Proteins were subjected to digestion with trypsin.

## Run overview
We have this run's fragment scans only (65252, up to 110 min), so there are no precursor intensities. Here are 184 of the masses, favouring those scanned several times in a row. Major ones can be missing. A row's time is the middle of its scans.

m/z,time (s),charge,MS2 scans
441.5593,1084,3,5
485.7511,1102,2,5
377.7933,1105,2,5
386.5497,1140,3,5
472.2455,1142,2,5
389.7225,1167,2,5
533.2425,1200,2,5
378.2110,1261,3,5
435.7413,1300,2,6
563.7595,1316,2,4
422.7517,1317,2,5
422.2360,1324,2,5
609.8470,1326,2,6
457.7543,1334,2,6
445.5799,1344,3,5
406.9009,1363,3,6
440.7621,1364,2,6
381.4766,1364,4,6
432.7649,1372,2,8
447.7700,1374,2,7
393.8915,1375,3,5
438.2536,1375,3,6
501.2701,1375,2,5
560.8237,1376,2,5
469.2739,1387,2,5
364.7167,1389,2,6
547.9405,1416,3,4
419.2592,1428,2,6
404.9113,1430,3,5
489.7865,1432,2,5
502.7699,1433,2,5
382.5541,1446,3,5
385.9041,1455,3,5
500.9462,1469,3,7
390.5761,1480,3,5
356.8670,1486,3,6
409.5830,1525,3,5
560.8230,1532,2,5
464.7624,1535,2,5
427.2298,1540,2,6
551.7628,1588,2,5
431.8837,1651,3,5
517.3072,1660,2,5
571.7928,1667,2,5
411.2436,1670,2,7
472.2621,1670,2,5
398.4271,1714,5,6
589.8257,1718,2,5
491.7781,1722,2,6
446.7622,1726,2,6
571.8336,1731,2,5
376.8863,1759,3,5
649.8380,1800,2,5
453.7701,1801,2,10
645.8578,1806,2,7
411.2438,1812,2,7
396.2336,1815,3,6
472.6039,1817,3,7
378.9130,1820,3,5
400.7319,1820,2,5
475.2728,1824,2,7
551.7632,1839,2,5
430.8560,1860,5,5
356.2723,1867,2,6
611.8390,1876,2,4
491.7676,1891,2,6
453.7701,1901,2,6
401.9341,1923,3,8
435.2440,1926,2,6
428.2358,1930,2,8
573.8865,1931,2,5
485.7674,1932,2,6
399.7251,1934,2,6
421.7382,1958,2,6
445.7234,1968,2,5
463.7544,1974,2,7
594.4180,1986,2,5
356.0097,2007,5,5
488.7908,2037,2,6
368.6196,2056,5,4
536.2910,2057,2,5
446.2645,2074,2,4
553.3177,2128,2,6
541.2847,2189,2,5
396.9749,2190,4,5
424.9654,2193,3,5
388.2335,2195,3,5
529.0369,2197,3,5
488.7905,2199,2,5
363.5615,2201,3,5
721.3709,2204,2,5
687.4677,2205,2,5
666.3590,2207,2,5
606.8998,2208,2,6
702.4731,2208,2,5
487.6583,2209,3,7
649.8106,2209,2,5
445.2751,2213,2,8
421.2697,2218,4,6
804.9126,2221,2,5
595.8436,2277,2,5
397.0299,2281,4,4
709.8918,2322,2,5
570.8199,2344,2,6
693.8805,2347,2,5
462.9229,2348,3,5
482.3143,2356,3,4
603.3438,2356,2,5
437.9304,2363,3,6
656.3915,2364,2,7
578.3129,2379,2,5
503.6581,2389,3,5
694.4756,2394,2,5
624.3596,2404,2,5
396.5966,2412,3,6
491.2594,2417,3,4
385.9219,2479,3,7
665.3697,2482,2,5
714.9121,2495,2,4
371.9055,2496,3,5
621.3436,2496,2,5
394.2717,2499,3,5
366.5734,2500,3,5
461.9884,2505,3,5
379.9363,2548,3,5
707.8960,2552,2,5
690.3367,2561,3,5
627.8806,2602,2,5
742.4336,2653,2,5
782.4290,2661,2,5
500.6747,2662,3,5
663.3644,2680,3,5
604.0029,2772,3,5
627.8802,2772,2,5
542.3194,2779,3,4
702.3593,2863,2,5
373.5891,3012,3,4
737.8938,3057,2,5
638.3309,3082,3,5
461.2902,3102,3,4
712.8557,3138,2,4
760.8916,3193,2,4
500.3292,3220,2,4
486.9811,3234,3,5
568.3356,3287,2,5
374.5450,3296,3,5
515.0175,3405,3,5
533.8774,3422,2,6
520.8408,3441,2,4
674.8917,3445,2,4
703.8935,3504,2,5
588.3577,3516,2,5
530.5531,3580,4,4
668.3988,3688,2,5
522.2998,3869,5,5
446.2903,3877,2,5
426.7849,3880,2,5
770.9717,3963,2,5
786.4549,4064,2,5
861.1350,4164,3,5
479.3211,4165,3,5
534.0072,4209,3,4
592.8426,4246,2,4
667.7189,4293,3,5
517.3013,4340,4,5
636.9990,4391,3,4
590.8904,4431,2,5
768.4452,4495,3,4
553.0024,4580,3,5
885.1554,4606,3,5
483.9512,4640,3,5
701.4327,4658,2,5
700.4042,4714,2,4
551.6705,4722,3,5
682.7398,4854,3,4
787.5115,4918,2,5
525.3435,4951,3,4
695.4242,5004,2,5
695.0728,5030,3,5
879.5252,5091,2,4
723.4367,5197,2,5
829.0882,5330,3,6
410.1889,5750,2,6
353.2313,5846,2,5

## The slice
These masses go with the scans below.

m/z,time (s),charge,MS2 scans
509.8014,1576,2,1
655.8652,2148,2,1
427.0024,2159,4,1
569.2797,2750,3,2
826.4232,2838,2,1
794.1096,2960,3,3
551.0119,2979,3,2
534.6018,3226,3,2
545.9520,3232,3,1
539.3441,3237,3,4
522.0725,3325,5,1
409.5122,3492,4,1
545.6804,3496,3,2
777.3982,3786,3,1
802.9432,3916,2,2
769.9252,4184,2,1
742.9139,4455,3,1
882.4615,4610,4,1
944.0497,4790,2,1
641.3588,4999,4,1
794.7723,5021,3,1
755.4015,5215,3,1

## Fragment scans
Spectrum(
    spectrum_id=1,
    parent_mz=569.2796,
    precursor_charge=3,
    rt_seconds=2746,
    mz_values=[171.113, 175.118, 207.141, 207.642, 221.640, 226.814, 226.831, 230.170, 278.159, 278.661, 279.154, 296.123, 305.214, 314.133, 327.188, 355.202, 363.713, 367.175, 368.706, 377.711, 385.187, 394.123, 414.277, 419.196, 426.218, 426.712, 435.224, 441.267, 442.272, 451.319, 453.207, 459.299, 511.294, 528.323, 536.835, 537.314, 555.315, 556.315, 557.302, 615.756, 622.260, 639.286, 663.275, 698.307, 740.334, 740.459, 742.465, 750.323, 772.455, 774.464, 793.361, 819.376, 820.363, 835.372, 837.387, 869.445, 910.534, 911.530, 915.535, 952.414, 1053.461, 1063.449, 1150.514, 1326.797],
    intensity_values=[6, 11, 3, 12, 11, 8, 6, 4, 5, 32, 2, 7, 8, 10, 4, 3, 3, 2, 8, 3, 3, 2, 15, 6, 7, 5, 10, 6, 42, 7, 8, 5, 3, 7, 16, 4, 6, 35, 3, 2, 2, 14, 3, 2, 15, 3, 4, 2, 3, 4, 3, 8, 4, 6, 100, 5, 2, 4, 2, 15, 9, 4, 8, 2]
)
Candidate: [TMTpro]-HNPTDPTWYDR (confidence 99%)
What each peak is: y1 = 175.12, y3 = 453.21, y4 = 639.29, y5 = 740.33, y6 = 837.39, y6²⁺ = 419.20, y7 = 952.41, y8 = 1053.46, y9 = 1150.51, b1 = 442.27, b1²⁺ = 221.64, b2 = 556.32, b2²⁺ = 278.66, b3²⁺ = 327.19, b4²⁺ = 377.71, b5 = 869.45, b5²⁺ = 435.22, y4-NH3 = 622.26, y6-H2O = 819.38, y6-NH3 = 820.36, b4-H2O²⁺ = 368.71, b5-H2O²⁺ = 426.22, b5-NH3²⁺ = 426.71, a1 = 414.28, a2 = 528.32, internal PTD-H2O = 296.12, internal PTD = 314.13, internal PTW-H2O = 367.18, internal PTW = 385.19, internal PTWYD = 663.28, whole tag = 305.21

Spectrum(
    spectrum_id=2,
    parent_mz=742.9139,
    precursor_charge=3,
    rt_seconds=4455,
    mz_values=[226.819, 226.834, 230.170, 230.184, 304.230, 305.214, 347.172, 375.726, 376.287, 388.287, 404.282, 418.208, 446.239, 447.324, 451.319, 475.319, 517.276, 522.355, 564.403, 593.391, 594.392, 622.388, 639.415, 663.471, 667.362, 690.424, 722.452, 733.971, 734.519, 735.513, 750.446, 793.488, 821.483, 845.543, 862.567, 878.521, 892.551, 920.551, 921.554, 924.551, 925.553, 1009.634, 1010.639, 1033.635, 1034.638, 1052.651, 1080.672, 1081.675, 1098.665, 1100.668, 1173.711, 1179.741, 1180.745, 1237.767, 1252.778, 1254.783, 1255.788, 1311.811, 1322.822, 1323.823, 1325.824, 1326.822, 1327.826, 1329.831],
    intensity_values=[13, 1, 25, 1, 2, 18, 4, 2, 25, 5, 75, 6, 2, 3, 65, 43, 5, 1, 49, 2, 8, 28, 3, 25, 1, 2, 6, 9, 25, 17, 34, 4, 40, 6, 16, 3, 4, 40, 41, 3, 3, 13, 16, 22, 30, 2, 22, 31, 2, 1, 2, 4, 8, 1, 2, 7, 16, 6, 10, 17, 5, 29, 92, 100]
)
Candidate: unknown
Part of the spectrum fits: [TMTpro]-VAFQAVIK[TMTpro] [z=2] - y1 = 451.32, b2 = 475.32, y2 = 564.40, b3 = 622.39, y3 = 663.47, b4 = 750.45, b5 = 821.48, y5 = 862.57, b6 = 920.55, y6 = 1009.63, b7 = 1033.64, y7 = 1080.67

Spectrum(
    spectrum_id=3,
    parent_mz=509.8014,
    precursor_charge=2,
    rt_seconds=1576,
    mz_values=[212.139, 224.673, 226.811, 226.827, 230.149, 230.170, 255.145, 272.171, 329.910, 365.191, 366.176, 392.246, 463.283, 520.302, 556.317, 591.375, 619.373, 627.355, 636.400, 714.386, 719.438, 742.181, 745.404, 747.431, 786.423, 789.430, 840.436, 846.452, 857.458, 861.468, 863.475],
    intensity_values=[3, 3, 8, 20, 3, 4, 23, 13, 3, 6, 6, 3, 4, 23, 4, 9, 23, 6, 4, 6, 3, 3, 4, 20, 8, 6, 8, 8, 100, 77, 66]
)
Candidate: [TMTpro]-SAGVQPR (confidence 99%)
What each peak is: y2 = 272.17, y5 = 556.32, y6 = 627.36, b1 = 392.25, b2 = 463.28, b3 = 520.30, b4 = 619.37, b5 = 747.43, y2-NH3 = 255.15, a4 = 591.38, a5 = 719.44

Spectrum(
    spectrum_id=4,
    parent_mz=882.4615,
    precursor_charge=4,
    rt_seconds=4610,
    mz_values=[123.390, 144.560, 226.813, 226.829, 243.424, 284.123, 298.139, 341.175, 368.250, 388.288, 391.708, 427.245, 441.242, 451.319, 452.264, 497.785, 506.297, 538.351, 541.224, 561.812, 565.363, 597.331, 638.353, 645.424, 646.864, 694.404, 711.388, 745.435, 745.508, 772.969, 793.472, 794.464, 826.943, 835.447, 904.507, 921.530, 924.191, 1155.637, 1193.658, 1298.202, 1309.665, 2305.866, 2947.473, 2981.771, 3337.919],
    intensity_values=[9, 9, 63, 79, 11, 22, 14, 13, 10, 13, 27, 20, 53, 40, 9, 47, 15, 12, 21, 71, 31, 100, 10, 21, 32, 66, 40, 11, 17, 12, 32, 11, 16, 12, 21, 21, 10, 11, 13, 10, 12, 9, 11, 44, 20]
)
Candidate: [TMTpro]-HGGPEVLQAVEFTPADPAENEIQVENK[TMTpro] (confidence 99%)
What each peak is: y1 = 451.32, y2 = 565.36, y3 = 694.40, y4 = 793.47, y5 = 921.53, b5²⁺ = 391.71, b6²⁺ = 441.24, b7²⁺ = 497.79, b8²⁺ = 561.81, b9 = 1193.66, b9²⁺ = 597.33, b10²⁺ = 646.86, b11²⁺ = 711.39, b13²⁺ = 835.45, y5-NH3 = 904.51, y5-H2O²⁺ = 452.26, b10-NH3²⁺ = 638.35, internal GPE = 284.12, internal PAE = 298.14, internal PAENE = 541.22

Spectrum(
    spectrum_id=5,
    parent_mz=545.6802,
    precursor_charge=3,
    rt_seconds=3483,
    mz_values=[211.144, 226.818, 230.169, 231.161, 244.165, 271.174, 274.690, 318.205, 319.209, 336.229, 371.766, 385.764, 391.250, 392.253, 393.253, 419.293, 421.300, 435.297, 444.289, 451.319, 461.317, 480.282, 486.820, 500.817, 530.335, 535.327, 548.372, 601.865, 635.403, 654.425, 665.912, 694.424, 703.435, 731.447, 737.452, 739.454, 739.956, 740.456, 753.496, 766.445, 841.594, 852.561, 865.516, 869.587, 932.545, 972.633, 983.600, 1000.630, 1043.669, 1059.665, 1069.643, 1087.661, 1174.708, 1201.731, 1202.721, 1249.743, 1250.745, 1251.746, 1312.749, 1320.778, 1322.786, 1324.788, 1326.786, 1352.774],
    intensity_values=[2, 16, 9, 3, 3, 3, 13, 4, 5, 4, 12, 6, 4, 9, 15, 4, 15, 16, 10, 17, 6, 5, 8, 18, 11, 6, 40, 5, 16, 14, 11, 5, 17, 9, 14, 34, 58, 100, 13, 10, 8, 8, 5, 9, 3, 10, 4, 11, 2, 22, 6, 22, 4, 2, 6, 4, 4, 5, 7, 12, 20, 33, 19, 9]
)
Candidate: [TMTpro]-RPLVVMSPK[TMTpro] (confidence 99%)
What each peak is: y1 = 451.32, y2 = 548.37, y2²⁺ = 274.69, y3 = 635.40, y3²⁺ = 318.21, y4 = 766.45, y5 = 865.52, y8 = 1174.71, b1 = 461.32, b1²⁺ = 231.16, b3²⁺ = 336.23, b4²⁺ = 385.76, b5 = 869.59, b5²⁺ = 435.30, b6 = 1000.63, b6²⁺ = 500.82, b7 = 1087.66, y7-H2O²⁺ = 530.34, b2-NH3²⁺ = 271.17, b3-NH3 = 654.43, b4-NH3 = 753.50, b5-NH3 = 852.56, b6-NH3 = 983.60, b7-H2O = 1069.64, b7-H2O²⁺ = 535.33, a5 = 841.59, a6 = 972.63, a7 = 1059.67

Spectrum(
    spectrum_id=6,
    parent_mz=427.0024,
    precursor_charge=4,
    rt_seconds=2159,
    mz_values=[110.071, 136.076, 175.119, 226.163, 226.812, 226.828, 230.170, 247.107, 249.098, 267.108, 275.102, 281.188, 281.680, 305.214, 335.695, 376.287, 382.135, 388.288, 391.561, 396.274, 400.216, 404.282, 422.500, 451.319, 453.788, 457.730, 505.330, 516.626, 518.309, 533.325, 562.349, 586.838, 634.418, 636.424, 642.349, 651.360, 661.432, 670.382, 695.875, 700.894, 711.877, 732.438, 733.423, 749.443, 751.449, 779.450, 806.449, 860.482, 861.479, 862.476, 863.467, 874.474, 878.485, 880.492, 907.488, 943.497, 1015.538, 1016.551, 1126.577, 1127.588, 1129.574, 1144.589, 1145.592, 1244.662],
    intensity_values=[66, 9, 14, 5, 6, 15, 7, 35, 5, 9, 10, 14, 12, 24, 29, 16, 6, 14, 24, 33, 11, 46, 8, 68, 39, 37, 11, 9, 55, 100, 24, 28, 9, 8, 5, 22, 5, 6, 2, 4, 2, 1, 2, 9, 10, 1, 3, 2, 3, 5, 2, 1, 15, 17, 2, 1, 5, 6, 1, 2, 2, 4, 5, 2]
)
Candidate: [TMTpro]-VEHEDIAK[TMTpro]R (confidence 99%)
What each peak is: y1 = 175.12, y4²⁺ = 396.27, y5²⁺ = 453.79, y6²⁺ = 518.31, y7²⁺ = 586.84, y7³⁺ = 391.56, y8²⁺ = 651.36, b1 = 404.28, b2 = 533.33, b3 = 670.38, b3²⁺ = 335.70, b4²⁺ = 400.22, b5²⁺ = 457.73, y3-NH3 = 661.43, y8-H2O²⁺ = 642.35, a1 = 376.29, a2 = 505.33, prec-H2O⁴⁺ = 422.50, internal EH-H2O = 249.10, internal EH = 267.11, internal HED = 382.14, imm H = 110.07, whole tag = 305.21

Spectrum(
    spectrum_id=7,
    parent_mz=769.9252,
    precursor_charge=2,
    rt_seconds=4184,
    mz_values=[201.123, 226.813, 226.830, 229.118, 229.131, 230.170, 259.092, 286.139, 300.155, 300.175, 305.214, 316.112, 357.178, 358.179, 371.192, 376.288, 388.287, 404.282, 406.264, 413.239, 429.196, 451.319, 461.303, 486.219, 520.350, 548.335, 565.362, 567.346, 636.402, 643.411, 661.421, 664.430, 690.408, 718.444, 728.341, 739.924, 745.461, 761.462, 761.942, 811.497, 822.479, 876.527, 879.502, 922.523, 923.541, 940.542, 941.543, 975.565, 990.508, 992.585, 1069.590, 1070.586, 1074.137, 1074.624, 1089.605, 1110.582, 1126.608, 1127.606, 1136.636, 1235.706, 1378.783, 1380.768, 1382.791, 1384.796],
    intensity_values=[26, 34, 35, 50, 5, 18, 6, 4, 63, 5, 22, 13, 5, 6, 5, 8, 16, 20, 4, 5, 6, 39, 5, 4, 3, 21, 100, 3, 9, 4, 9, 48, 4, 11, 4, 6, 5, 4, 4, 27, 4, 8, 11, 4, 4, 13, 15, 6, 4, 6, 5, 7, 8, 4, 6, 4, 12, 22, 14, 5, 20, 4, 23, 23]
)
Candidate: DIALGEEFVNK[TMTpro] (confidence 99%)
What each peak is: y1 = 451.32, y2 = 565.36, y3 = 664.43, y4 = 811.50, y5 = 940.54, y6 = 1069.59, y7 = 1126.61, b2 = 229.12, b3 = 300.16, b4 = 413.24, b7 = 728.34, y2-NH3 = 548.34, y5-H2O = 922.52, a2 = 201.12, internal EE = 259.09, internal GEE = 316.11, internal ALGE = 371.19, internal LGEE = 429.20, whole tag = 305.21, y5+i = 941.54, y6+i = 1070.59

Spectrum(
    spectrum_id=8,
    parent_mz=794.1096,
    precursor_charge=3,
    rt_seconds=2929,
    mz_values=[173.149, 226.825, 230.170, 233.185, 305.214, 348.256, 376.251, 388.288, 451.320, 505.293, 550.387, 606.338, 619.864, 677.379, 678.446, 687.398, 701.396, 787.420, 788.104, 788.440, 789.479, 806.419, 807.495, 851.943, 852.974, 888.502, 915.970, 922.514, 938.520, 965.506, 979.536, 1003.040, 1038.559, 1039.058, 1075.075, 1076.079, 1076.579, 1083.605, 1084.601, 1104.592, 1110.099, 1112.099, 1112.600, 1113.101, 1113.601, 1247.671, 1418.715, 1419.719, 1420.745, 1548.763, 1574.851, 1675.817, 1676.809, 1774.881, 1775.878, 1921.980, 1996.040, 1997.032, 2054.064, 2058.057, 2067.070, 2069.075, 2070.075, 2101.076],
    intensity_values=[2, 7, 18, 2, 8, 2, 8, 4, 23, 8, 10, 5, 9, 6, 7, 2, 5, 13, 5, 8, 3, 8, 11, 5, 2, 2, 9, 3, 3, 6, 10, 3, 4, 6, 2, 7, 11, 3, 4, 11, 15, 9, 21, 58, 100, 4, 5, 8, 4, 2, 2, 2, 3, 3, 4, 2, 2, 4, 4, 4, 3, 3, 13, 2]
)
Candidate: [TMTpro]-AETAEK[TMTpro]YGDEQVK[TMTpro] (confidence 99%)
What each peak is: y1 = 451.32, y2 = 550.39, y3 = 678.45, y4 = 807.50, y5 = 922.51, y6 = 979.54, y11²⁺ = 938.52, y12²⁺ = 1003.04, b1 = 376.25, b2 = 505.29, b3 = 606.34, b4 = 677.38, b5 = 806.42, b6²⁺ = 619.86, b7²⁺ = 701.40, b9²⁺ = 787.42, b10²⁺ = 851.94, b11²⁺ = 915.97, b12²⁺ = 965.51, y4-H2O = 789.48, a1 = 348.26, prec-H2O³⁺ = 788.10, prec-NH3³⁺ = 788.44, whole tag = 305.21

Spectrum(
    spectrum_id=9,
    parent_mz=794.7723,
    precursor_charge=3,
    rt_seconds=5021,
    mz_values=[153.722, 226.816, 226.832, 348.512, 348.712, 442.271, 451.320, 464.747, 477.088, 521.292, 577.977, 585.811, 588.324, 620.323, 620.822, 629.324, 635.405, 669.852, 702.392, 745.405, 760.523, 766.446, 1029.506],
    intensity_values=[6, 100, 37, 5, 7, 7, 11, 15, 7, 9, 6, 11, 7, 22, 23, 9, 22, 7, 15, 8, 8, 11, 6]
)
Candidate: [TMTpro]-HLM[Oxidation]PELESVFLMPSK[TMTpro] (confidence 99%)
What each peak is: y1 = 451.32, y3 = 635.41, y4 = 766.45, b1 = 442.27, b3 = 702.39, b5²⁺ = 464.75, b6²⁺ = 521.29, b7²⁺ = 585.81, b8²⁺ = 629.32, b8-H2O²⁺ = 620.32, b9-H2O²⁺ = 669.85, b8-H2O²⁺+i = 620.82

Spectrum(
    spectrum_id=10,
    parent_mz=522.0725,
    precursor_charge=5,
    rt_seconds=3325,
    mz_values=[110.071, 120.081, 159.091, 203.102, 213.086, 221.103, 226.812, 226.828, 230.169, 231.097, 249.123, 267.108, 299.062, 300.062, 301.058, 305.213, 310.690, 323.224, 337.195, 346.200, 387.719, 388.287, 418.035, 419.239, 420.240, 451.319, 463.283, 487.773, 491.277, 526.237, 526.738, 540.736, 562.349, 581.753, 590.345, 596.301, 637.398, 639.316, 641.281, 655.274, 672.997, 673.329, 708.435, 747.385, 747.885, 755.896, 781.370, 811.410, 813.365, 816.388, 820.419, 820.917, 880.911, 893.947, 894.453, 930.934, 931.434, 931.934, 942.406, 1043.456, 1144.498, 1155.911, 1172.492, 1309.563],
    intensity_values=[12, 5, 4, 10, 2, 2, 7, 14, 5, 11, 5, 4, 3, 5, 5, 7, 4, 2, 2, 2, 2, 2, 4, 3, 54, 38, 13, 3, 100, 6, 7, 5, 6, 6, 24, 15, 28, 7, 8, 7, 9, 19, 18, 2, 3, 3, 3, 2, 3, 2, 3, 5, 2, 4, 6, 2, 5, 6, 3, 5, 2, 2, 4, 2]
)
Candidate: [TMTpro]-DAVTEFEQHRDEHAWK[TMTpro] (confidence 99%)
What each peak is: y1 = 451.32, y2 = 637.40, y3 = 708.44, y5²⁺ = 487.77, y9²⁺ = 755.90, y10²⁺ = 820.42, y11²⁺ = 893.95, y11³⁺ = 596.30, y12³⁺ = 639.32, y13³⁺ = 673.00, b1 = 420.24, b2 = 491.28, b3 = 590.35, y2-NH3²⁺ = 310.69, y9-NH3²⁺ = 747.39, y10-H2O²⁺ = 811.41, a2 = 463.28, a3 = 562.35, internal TE-CO = 203.10, internal TE-H2O = 213.09, internal TE = 231.10, internal EH = 267.11, imm H = 110.07, imm F = 120.08, imm W = 159.09, whole tag = 305.21, y13³⁺+i = 673.33, y9-NH3²⁺+i = 747.89, y10²⁺+i = 820.92, y11²⁺+i = 894.45

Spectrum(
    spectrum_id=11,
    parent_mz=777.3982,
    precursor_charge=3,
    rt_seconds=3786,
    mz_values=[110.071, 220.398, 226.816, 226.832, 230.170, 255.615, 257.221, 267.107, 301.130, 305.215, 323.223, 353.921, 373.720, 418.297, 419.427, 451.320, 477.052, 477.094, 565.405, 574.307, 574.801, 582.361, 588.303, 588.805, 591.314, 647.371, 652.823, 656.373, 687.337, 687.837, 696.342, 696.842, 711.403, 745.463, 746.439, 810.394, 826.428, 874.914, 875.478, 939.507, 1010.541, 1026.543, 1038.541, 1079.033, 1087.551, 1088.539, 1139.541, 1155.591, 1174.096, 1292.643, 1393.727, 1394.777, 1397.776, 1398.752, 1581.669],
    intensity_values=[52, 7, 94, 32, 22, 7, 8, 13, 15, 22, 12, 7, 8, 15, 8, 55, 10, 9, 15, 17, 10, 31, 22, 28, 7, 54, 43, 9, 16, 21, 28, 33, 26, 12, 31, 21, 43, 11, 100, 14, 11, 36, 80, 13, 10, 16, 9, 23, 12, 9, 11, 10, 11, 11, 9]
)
Candidate: [TMTpro]-LNDVEYHESIDEMK[TMTpro] (confidence 99%)
What each peak is: y1 = 451.32, y2 = 582.36, y3 = 711.40, y4 = 826.43, y5 = 939.51, y6 = 1026.54, y7 = 1155.59, y8 = 1292.64, b1 = 418.30, b3 = 647.37, b4 = 746.44, b5 = 875.48, b6 = 1038.54, b7²⁺ = 588.30, b8²⁺ = 652.82, b9²⁺ = 696.34, b11²⁺ = 810.39, b12²⁺ = 874.91, b9-H2O²⁺ = 687.34, a6 = 1010.54, internal HE = 267.11, internal YH = 301.13, imm H = 110.07, whole tag = 305.22, b7²⁺+i = 588.81, b9-H2O²⁺+i = 687.84, b9²⁺+i = 696.84

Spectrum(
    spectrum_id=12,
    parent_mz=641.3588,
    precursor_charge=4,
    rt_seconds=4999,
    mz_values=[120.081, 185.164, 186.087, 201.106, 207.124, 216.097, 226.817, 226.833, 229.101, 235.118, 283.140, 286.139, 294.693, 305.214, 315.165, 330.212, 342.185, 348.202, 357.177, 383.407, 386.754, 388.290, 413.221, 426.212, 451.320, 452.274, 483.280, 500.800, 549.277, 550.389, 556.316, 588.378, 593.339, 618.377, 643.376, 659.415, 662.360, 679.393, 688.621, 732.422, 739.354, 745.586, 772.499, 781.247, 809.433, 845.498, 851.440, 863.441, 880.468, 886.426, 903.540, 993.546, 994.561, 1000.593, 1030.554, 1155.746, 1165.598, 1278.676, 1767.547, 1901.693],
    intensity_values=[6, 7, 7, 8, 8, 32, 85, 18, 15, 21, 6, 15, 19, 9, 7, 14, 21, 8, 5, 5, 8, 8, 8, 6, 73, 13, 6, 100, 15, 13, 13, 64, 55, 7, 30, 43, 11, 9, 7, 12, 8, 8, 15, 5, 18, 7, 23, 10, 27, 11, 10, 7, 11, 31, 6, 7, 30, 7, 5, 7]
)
Candidate: TNVPHIFAIGDIVGQPMLAHK[TMTpro] (confidence 99%)
What each peak is: y1 = 451.32, y2 = 588.38, y2²⁺ = 294.69, y3 = 659.42, y3²⁺ = 330.21, y4 = 772.50, y4²⁺ = 386.75, y5 = 903.54, y5²⁺ = 452.27, y6 = 1000.59, y6²⁺ = 500.80, y8²⁺ = 593.34, b2 = 216.10, b3 = 315.17, b5 = 549.28, b6 = 662.36, b7 = 809.43, b8 = 880.47, b9 = 993.55, b11 = 1165.60, b12 = 1278.68, y7-NH3²⁺ = 556.32, b8-NH3 = 863.44, internal GQ = 186.09, internal PM-CO = 201.11, internal PH-CO = 207.12, internal PM = 229.10, internal PH = 235.12, internal GQP = 283.14, internal IGD = 286.14, internal PML = 342.19, internal PHI = 348.20, internal AIGD = 357.18, internal PMLA = 413.22, internal PHIFAI = 679.39, imm F = 120.08, whole tag = 305.21

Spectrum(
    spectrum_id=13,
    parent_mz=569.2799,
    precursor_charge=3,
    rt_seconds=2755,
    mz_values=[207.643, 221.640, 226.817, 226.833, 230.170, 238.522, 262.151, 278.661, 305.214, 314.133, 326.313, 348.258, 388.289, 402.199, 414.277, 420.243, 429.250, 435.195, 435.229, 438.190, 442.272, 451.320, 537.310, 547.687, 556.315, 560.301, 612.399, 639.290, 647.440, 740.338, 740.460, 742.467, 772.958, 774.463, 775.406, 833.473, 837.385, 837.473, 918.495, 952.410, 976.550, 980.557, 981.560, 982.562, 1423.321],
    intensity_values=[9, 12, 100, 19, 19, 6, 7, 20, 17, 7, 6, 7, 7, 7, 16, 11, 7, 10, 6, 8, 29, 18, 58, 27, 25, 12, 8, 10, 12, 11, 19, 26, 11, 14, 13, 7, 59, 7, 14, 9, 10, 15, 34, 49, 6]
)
Same precursor as scan 1 and at about the same time. Recurring here: that scan's b1²⁺, b2, b2²⁺, b5²⁺, y4, y5, y6 and y7.
Candidate: [TMTpro]-HNPTDPTWYDR (confidence 99%)
What each peak is: y4 = 639.29, y5 = 740.34, y6 = 837.39, y7 = 952.41, b1 = 442.27, b1²⁺ = 221.64, b2 = 556.32, b2²⁺ = 278.66, b5²⁺ = 435.23, y3-H2O = 435.20, a1 = 414.28, internal PTD = 314.13, whole tag = 305.21

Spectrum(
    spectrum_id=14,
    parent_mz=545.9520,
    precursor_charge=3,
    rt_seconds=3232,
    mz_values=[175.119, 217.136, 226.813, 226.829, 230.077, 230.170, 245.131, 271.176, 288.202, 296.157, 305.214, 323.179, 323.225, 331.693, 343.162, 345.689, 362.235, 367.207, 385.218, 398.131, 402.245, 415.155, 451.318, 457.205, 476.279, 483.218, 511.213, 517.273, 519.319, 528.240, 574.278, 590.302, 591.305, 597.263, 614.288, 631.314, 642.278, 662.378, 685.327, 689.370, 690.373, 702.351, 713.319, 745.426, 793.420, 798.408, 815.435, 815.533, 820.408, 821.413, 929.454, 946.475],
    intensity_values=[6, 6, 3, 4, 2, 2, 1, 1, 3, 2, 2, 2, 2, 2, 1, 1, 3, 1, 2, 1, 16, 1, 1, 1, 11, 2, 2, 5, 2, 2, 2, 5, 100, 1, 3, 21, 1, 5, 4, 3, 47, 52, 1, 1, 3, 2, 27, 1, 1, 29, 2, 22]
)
Candidate: [TMTpro]-GNDVMIANDNLR (confidence 99%)
What each peak is: y1 = 175.12, y2 = 288.20, y3 = 402.25, y4 = 517.27, y5 = 631.31, y6 = 702.35, y7 = 815.44, y8 = 946.48, b1 = 362.24, b2 = 476.28, b3 = 591.31, b4 = 690.37, b5 = 821.41, y2-NH3 = 271.18, y3-NH3 = 385.22, y5-NH3 = 614.29, y6-NH3 = 685.33, y6-NH3²⁺ = 343.16, y7-NH3 = 798.41, y8-NH3 = 929.45, b3-NH3 = 574.28, a4 = 662.38, a5 = 793.42, internal MI-CO = 217.14, internal ND = 230.08, internal MI = 245.13, internal ANDN = 415.16, internal NDNL = 457.21, whole tag = 305.21

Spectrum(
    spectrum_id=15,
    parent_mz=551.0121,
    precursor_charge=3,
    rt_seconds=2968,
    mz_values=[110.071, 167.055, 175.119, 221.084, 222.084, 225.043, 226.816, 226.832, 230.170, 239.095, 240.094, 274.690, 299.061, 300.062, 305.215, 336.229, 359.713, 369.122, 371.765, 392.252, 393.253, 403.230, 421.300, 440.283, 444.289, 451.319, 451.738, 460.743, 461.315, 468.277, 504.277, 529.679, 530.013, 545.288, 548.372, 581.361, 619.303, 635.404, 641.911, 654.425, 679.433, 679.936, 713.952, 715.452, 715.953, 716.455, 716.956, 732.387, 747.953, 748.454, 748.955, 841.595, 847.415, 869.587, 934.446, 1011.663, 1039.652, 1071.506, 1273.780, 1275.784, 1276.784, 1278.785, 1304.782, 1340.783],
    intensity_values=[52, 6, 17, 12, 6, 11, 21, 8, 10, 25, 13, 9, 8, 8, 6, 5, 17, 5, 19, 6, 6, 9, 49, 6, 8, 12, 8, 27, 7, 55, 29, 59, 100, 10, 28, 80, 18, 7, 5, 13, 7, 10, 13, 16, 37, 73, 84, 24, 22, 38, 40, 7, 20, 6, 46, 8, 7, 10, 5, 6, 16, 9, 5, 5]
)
Against scan 5, this peptide measures about 16.00 Da heavier. Shared peaks include that scan's b1, b3²⁺, b5, y1, y2, y2²⁺ and y3.
Candidate: [TMTpro]-RPLVVM[Oxidation]SPK[TMTpro] (confidence 90%)
What each peak is: y1 = 451.32, y2 = 548.37, y2²⁺ = 274.69, y3 = 635.40, b1 = 461.32, b3²⁺ = 336.23, b5 = 869.59, b3-NH3 = 654.43, b7-CH4SO = 1039.65, a5 = 841.60, prec-CH4SO³⁺ = 529.68, whole tag = 305.22, prec-CH4SO³⁺+i = 530.01
Looks chimeric with: [TMTpro]-YLHSDIDTVER [z=3] - y1 = 175.12, y3 = 403.23, y4 = 504.28, b2 = 581.36, y5 = 619.30, y6 = 732.39, y7 = 847.42, y8 = 934.45, y9 = 1071.51

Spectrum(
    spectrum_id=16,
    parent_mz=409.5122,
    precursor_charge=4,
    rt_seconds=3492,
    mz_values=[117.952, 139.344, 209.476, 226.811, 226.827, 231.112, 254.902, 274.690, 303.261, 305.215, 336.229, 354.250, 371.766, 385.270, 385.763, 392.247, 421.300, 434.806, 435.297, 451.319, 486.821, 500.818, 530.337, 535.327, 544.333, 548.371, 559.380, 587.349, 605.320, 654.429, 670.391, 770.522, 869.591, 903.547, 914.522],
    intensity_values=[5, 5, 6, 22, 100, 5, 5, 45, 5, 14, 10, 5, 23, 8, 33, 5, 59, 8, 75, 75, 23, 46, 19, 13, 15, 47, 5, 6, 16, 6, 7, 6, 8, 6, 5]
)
The same neutral mass as scan 5, in a different charge state and at about the same time. Shared peaks include scan 5's b3²⁺, b4²⁺, b5, b5²⁺, b6²⁺, y1, y2 and y2²⁺.
Candidate: [TMTpro]-RPLVVMSPK[TMTpro] (confidence 99%)
What each peak is: y1 = 451.32, y2 = 548.37, y2²⁺ = 274.69, b3²⁺ = 336.23, b4 = 770.52, b4²⁺ = 385.76, b5 = 869.59, b5²⁺ = 435.30, b6²⁺ = 500.82, b7²⁺ = 544.33, b3-NH3 = 654.43, b7-H2O²⁺ = 535.33, whole tag = 305.22

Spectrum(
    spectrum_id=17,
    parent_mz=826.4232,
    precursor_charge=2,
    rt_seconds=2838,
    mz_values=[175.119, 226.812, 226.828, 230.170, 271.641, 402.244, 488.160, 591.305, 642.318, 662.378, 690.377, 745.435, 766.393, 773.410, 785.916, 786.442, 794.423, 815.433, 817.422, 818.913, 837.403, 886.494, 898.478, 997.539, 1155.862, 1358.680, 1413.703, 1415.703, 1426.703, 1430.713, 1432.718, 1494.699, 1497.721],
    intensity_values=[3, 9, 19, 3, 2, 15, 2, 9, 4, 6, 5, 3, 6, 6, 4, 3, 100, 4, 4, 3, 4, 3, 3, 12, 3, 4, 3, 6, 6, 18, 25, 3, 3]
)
Against scan 14, this peptide measures about 16.00 Da heavier. Shared peaks include scan 14's b3, b4, y1, y3 and y7. Moved by the same mass: scan 14's b5 to 837.40.
Candidate: [TMTpro]-GNDVM[Oxidation]IANDNLR (confidence 90%)
What each peak is: y1 = 175.12, y3 = 402.24, y7 = 815.43, b3 = 591.31, b4 = 690.38, b5 = 837.40, y8-CH4SO = 898.48, y9-CH4SO = 997.54, b5-CH4SO = 773.41, b6-CH4SO = 886.49, a4 = 662.38, prec-CH4SO²⁺ = 794.42, prec-H2O²⁺ = 817.42

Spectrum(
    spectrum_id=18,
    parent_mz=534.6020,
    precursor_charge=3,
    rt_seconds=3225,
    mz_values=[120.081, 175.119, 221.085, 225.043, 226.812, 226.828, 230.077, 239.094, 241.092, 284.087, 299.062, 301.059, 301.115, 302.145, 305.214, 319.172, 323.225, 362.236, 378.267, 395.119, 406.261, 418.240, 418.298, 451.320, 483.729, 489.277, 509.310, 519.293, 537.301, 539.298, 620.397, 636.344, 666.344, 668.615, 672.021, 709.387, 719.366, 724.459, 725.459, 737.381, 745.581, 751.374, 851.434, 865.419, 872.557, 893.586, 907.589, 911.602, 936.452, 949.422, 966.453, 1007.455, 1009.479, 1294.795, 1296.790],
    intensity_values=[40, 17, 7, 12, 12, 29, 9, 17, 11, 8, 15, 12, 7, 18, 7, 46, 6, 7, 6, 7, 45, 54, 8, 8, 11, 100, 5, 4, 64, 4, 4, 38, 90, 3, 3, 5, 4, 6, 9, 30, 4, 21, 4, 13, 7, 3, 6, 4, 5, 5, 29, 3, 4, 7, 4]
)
Candidate: [TMTpro]-TMEANDFAVGSR (confidence 99%)
What each peak is: y1 = 175.12, y3 = 319.17, y4 = 418.24, y5 = 489.28, y6 = 636.34, y7 = 751.37, y8 = 865.42, y9 = 936.45, b1 = 406.26, b2 = 537.30, b3 = 666.34, b4 = 737.38, b6 = 966.45, y3-NH3 = 302.15, b2-H2O = 519.29, b4-H2O = 719.37, b6-NH3 = 949.42, a1 = 378.27, a2 = 509.31, a4 = 709.39, internal ND = 230.08, internal AND = 301.12, imm F = 120.08, whole tag = 305.21

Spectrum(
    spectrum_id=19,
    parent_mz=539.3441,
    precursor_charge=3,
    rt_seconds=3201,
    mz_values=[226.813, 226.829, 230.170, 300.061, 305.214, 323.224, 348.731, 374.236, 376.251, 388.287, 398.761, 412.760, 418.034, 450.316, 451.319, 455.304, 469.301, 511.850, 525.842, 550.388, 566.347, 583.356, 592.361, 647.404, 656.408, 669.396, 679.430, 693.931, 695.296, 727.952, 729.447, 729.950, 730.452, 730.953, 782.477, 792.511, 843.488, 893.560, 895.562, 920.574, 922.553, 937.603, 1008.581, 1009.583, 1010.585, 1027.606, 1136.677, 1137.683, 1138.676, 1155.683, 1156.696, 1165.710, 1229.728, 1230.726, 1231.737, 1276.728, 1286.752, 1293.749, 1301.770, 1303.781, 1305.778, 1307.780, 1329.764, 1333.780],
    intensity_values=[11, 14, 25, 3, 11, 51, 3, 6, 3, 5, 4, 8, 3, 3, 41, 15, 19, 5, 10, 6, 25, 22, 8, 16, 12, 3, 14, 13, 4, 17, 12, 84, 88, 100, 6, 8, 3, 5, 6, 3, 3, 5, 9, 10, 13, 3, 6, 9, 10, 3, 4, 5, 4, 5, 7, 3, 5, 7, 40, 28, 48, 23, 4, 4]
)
Candidate: no confident match

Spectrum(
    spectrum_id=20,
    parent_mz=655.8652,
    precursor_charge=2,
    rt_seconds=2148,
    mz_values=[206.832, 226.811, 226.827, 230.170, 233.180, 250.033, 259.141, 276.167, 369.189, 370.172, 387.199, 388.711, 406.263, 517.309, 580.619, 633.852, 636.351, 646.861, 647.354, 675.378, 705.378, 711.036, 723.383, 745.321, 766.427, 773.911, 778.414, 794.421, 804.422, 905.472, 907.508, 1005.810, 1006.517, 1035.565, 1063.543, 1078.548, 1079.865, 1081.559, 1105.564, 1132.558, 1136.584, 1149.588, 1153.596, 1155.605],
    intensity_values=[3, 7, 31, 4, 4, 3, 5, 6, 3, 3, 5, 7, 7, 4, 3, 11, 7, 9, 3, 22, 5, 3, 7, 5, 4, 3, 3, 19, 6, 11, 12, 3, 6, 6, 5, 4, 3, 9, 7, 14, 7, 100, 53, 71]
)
Candidate: [TMTpro]-TTESALQTR (confidence 99%)
What each peak is: y2 = 276.17, y4 = 517.31, y6 = 675.38, y7 = 804.42, y8 = 905.47, b1 = 406.26, b3 = 636.35, b4 = 723.38, b5 = 794.42, b6 = 907.51, b7 = 1035.57, y2-NH3 = 259.14, y3-NH3 = 387.20, b4-H2O = 705.38, a5 = 766.43, prec-H2O²⁺ = 646.86, prec-NH3²⁺ = 647.35

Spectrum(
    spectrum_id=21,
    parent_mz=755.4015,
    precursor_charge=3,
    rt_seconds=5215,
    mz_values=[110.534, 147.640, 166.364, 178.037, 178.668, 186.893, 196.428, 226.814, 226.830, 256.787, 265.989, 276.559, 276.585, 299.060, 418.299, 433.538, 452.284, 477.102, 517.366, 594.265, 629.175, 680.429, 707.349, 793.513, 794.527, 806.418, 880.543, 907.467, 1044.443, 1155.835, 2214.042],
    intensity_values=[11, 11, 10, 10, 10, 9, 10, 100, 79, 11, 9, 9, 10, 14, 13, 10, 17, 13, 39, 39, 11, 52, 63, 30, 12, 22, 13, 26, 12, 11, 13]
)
Candidate: [TMTpro]-LVYLSSQDFTVIGGSMSR (confidence 99%)
What each peak is: y6 = 594.27, y7 = 707.35, y8 = 806.42, y9 = 907.47, b1 = 418.30, b2 = 517.37, b3 = 680.43, b4 = 793.51, b5 = 880.54

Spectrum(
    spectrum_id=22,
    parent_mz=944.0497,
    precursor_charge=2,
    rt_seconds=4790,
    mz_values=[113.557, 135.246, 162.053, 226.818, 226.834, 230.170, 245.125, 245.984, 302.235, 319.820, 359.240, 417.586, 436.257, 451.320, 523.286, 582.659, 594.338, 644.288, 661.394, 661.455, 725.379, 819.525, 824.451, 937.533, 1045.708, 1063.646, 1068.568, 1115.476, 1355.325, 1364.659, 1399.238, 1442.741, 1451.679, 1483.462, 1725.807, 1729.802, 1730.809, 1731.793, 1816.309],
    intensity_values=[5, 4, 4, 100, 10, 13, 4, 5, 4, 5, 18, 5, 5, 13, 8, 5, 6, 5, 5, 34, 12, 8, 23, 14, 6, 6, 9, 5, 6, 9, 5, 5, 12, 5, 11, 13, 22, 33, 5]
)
Candidate: [TMTpro]-STTMVLMSAPLK[TMTpro] (confidence 99%)
What each peak is: y1 = 451.32, y3 = 661.46, y5 = 819.53, y7 = 1063.65, b3 = 594.34, b4 = 725.38, b5 = 824.45, b6 = 937.53, b7 = 1068.57

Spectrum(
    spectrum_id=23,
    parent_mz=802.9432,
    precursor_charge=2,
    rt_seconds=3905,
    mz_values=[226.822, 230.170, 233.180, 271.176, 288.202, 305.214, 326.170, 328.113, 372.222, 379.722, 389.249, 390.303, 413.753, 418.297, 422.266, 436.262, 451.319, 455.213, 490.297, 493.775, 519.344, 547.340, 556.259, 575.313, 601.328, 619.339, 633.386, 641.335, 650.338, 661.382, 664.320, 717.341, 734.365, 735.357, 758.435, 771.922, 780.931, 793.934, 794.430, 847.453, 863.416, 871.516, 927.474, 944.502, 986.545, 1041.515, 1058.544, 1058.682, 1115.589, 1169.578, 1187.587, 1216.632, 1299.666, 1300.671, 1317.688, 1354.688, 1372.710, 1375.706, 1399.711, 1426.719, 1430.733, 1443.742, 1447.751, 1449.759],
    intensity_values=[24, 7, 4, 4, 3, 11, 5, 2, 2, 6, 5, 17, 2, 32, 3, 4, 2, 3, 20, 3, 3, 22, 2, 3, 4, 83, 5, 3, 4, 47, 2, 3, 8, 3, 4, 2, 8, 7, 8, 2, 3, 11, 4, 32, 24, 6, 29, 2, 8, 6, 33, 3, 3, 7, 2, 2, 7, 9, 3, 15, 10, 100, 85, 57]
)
Candidate: [TMTpro]-IENPIDETTLR (confidence 99%)
What each peak is: y2 = 288.20, y3 = 389.25, y4 = 490.30, y5 = 619.34, y6 = 734.37, y7 = 847.45, y8 = 944.50, y9 = 1058.54, y10 = 1187.59, b1 = 418.30, b2 = 547.34, b3 = 661.38, b4 = 758.44, b5 = 871.52, b6 = 986.55, b7 = 1115.59, b8 = 1216.63, b9 = 1317.69, y2-NH3 = 271.18, y3-NH3 = 372.22, y5-H2O = 601.33, y6-NH3 = 717.34, y8-NH3 = 927.47, y9-NH3 = 1041.52, y10-H2O = 1169.58, b9-H2O = 1299.67, a1 = 390.30, a2 = 519.34, a3 = 633.39, prec-H2O²⁺ = 793.93, prec-NH3²⁺ = 794.43, internal PID = 326.17, internal PIDE = 455.21, internal PIDET = 556.26, whole tag = 305.21

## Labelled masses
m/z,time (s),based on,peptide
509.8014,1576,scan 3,[TMTpro]-SAGVQPR
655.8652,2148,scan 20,[TMTpro]-TTESALQTR
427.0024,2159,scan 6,[TMTpro]-VEHEDIAK[TMTpro]R
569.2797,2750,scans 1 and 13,[TMTpro]-HNPTDPTWYDR
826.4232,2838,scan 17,[TMTpro]-GNDVM[Oxidation]IANDNLR
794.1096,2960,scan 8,[TMTpro]-AETAEK[TMTpro]YGDEQVK[TMTpro]
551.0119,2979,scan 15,[TMTpro]-RPLVVM[Oxidation]SPK[TMTpro]
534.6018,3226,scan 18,[TMTpro]-TMEANDFAVGSR
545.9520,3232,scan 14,[TMTpro]-GNDVMIANDNLR
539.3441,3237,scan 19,unassigned
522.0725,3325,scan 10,[TMTpro]-DAVTEFEQHRDEHAWK[TMTpro]
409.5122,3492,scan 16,[TMTpro]-RPLVVMSPK[TMTpro]
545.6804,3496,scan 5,[TMTpro]-RPLVVMSPK[TMTpro]
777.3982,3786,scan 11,[TMTpro]-LNDVEYHESIDEMK[TMTpro]
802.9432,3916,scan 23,[TMTpro]-IENPIDETTLR
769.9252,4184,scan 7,DIALGEEFVNK[TMTpro]
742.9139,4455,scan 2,unassigned
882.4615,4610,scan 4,[TMTpro]-HGGPEVLQAVEFTPADPAENEIQVENK[TMTpro]
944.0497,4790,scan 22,[TMTpro]-STTMVLMSAPLK[TMTpro]
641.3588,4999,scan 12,TNVPHIFAIGDIVGQPMLAHK[TMTpro]
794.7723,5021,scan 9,[TMTpro]-HLM[Oxidation]PELESVFLMPSK[TMTpro]
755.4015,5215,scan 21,[TMTpro]-LVYLSSQDFTVIGGSMSR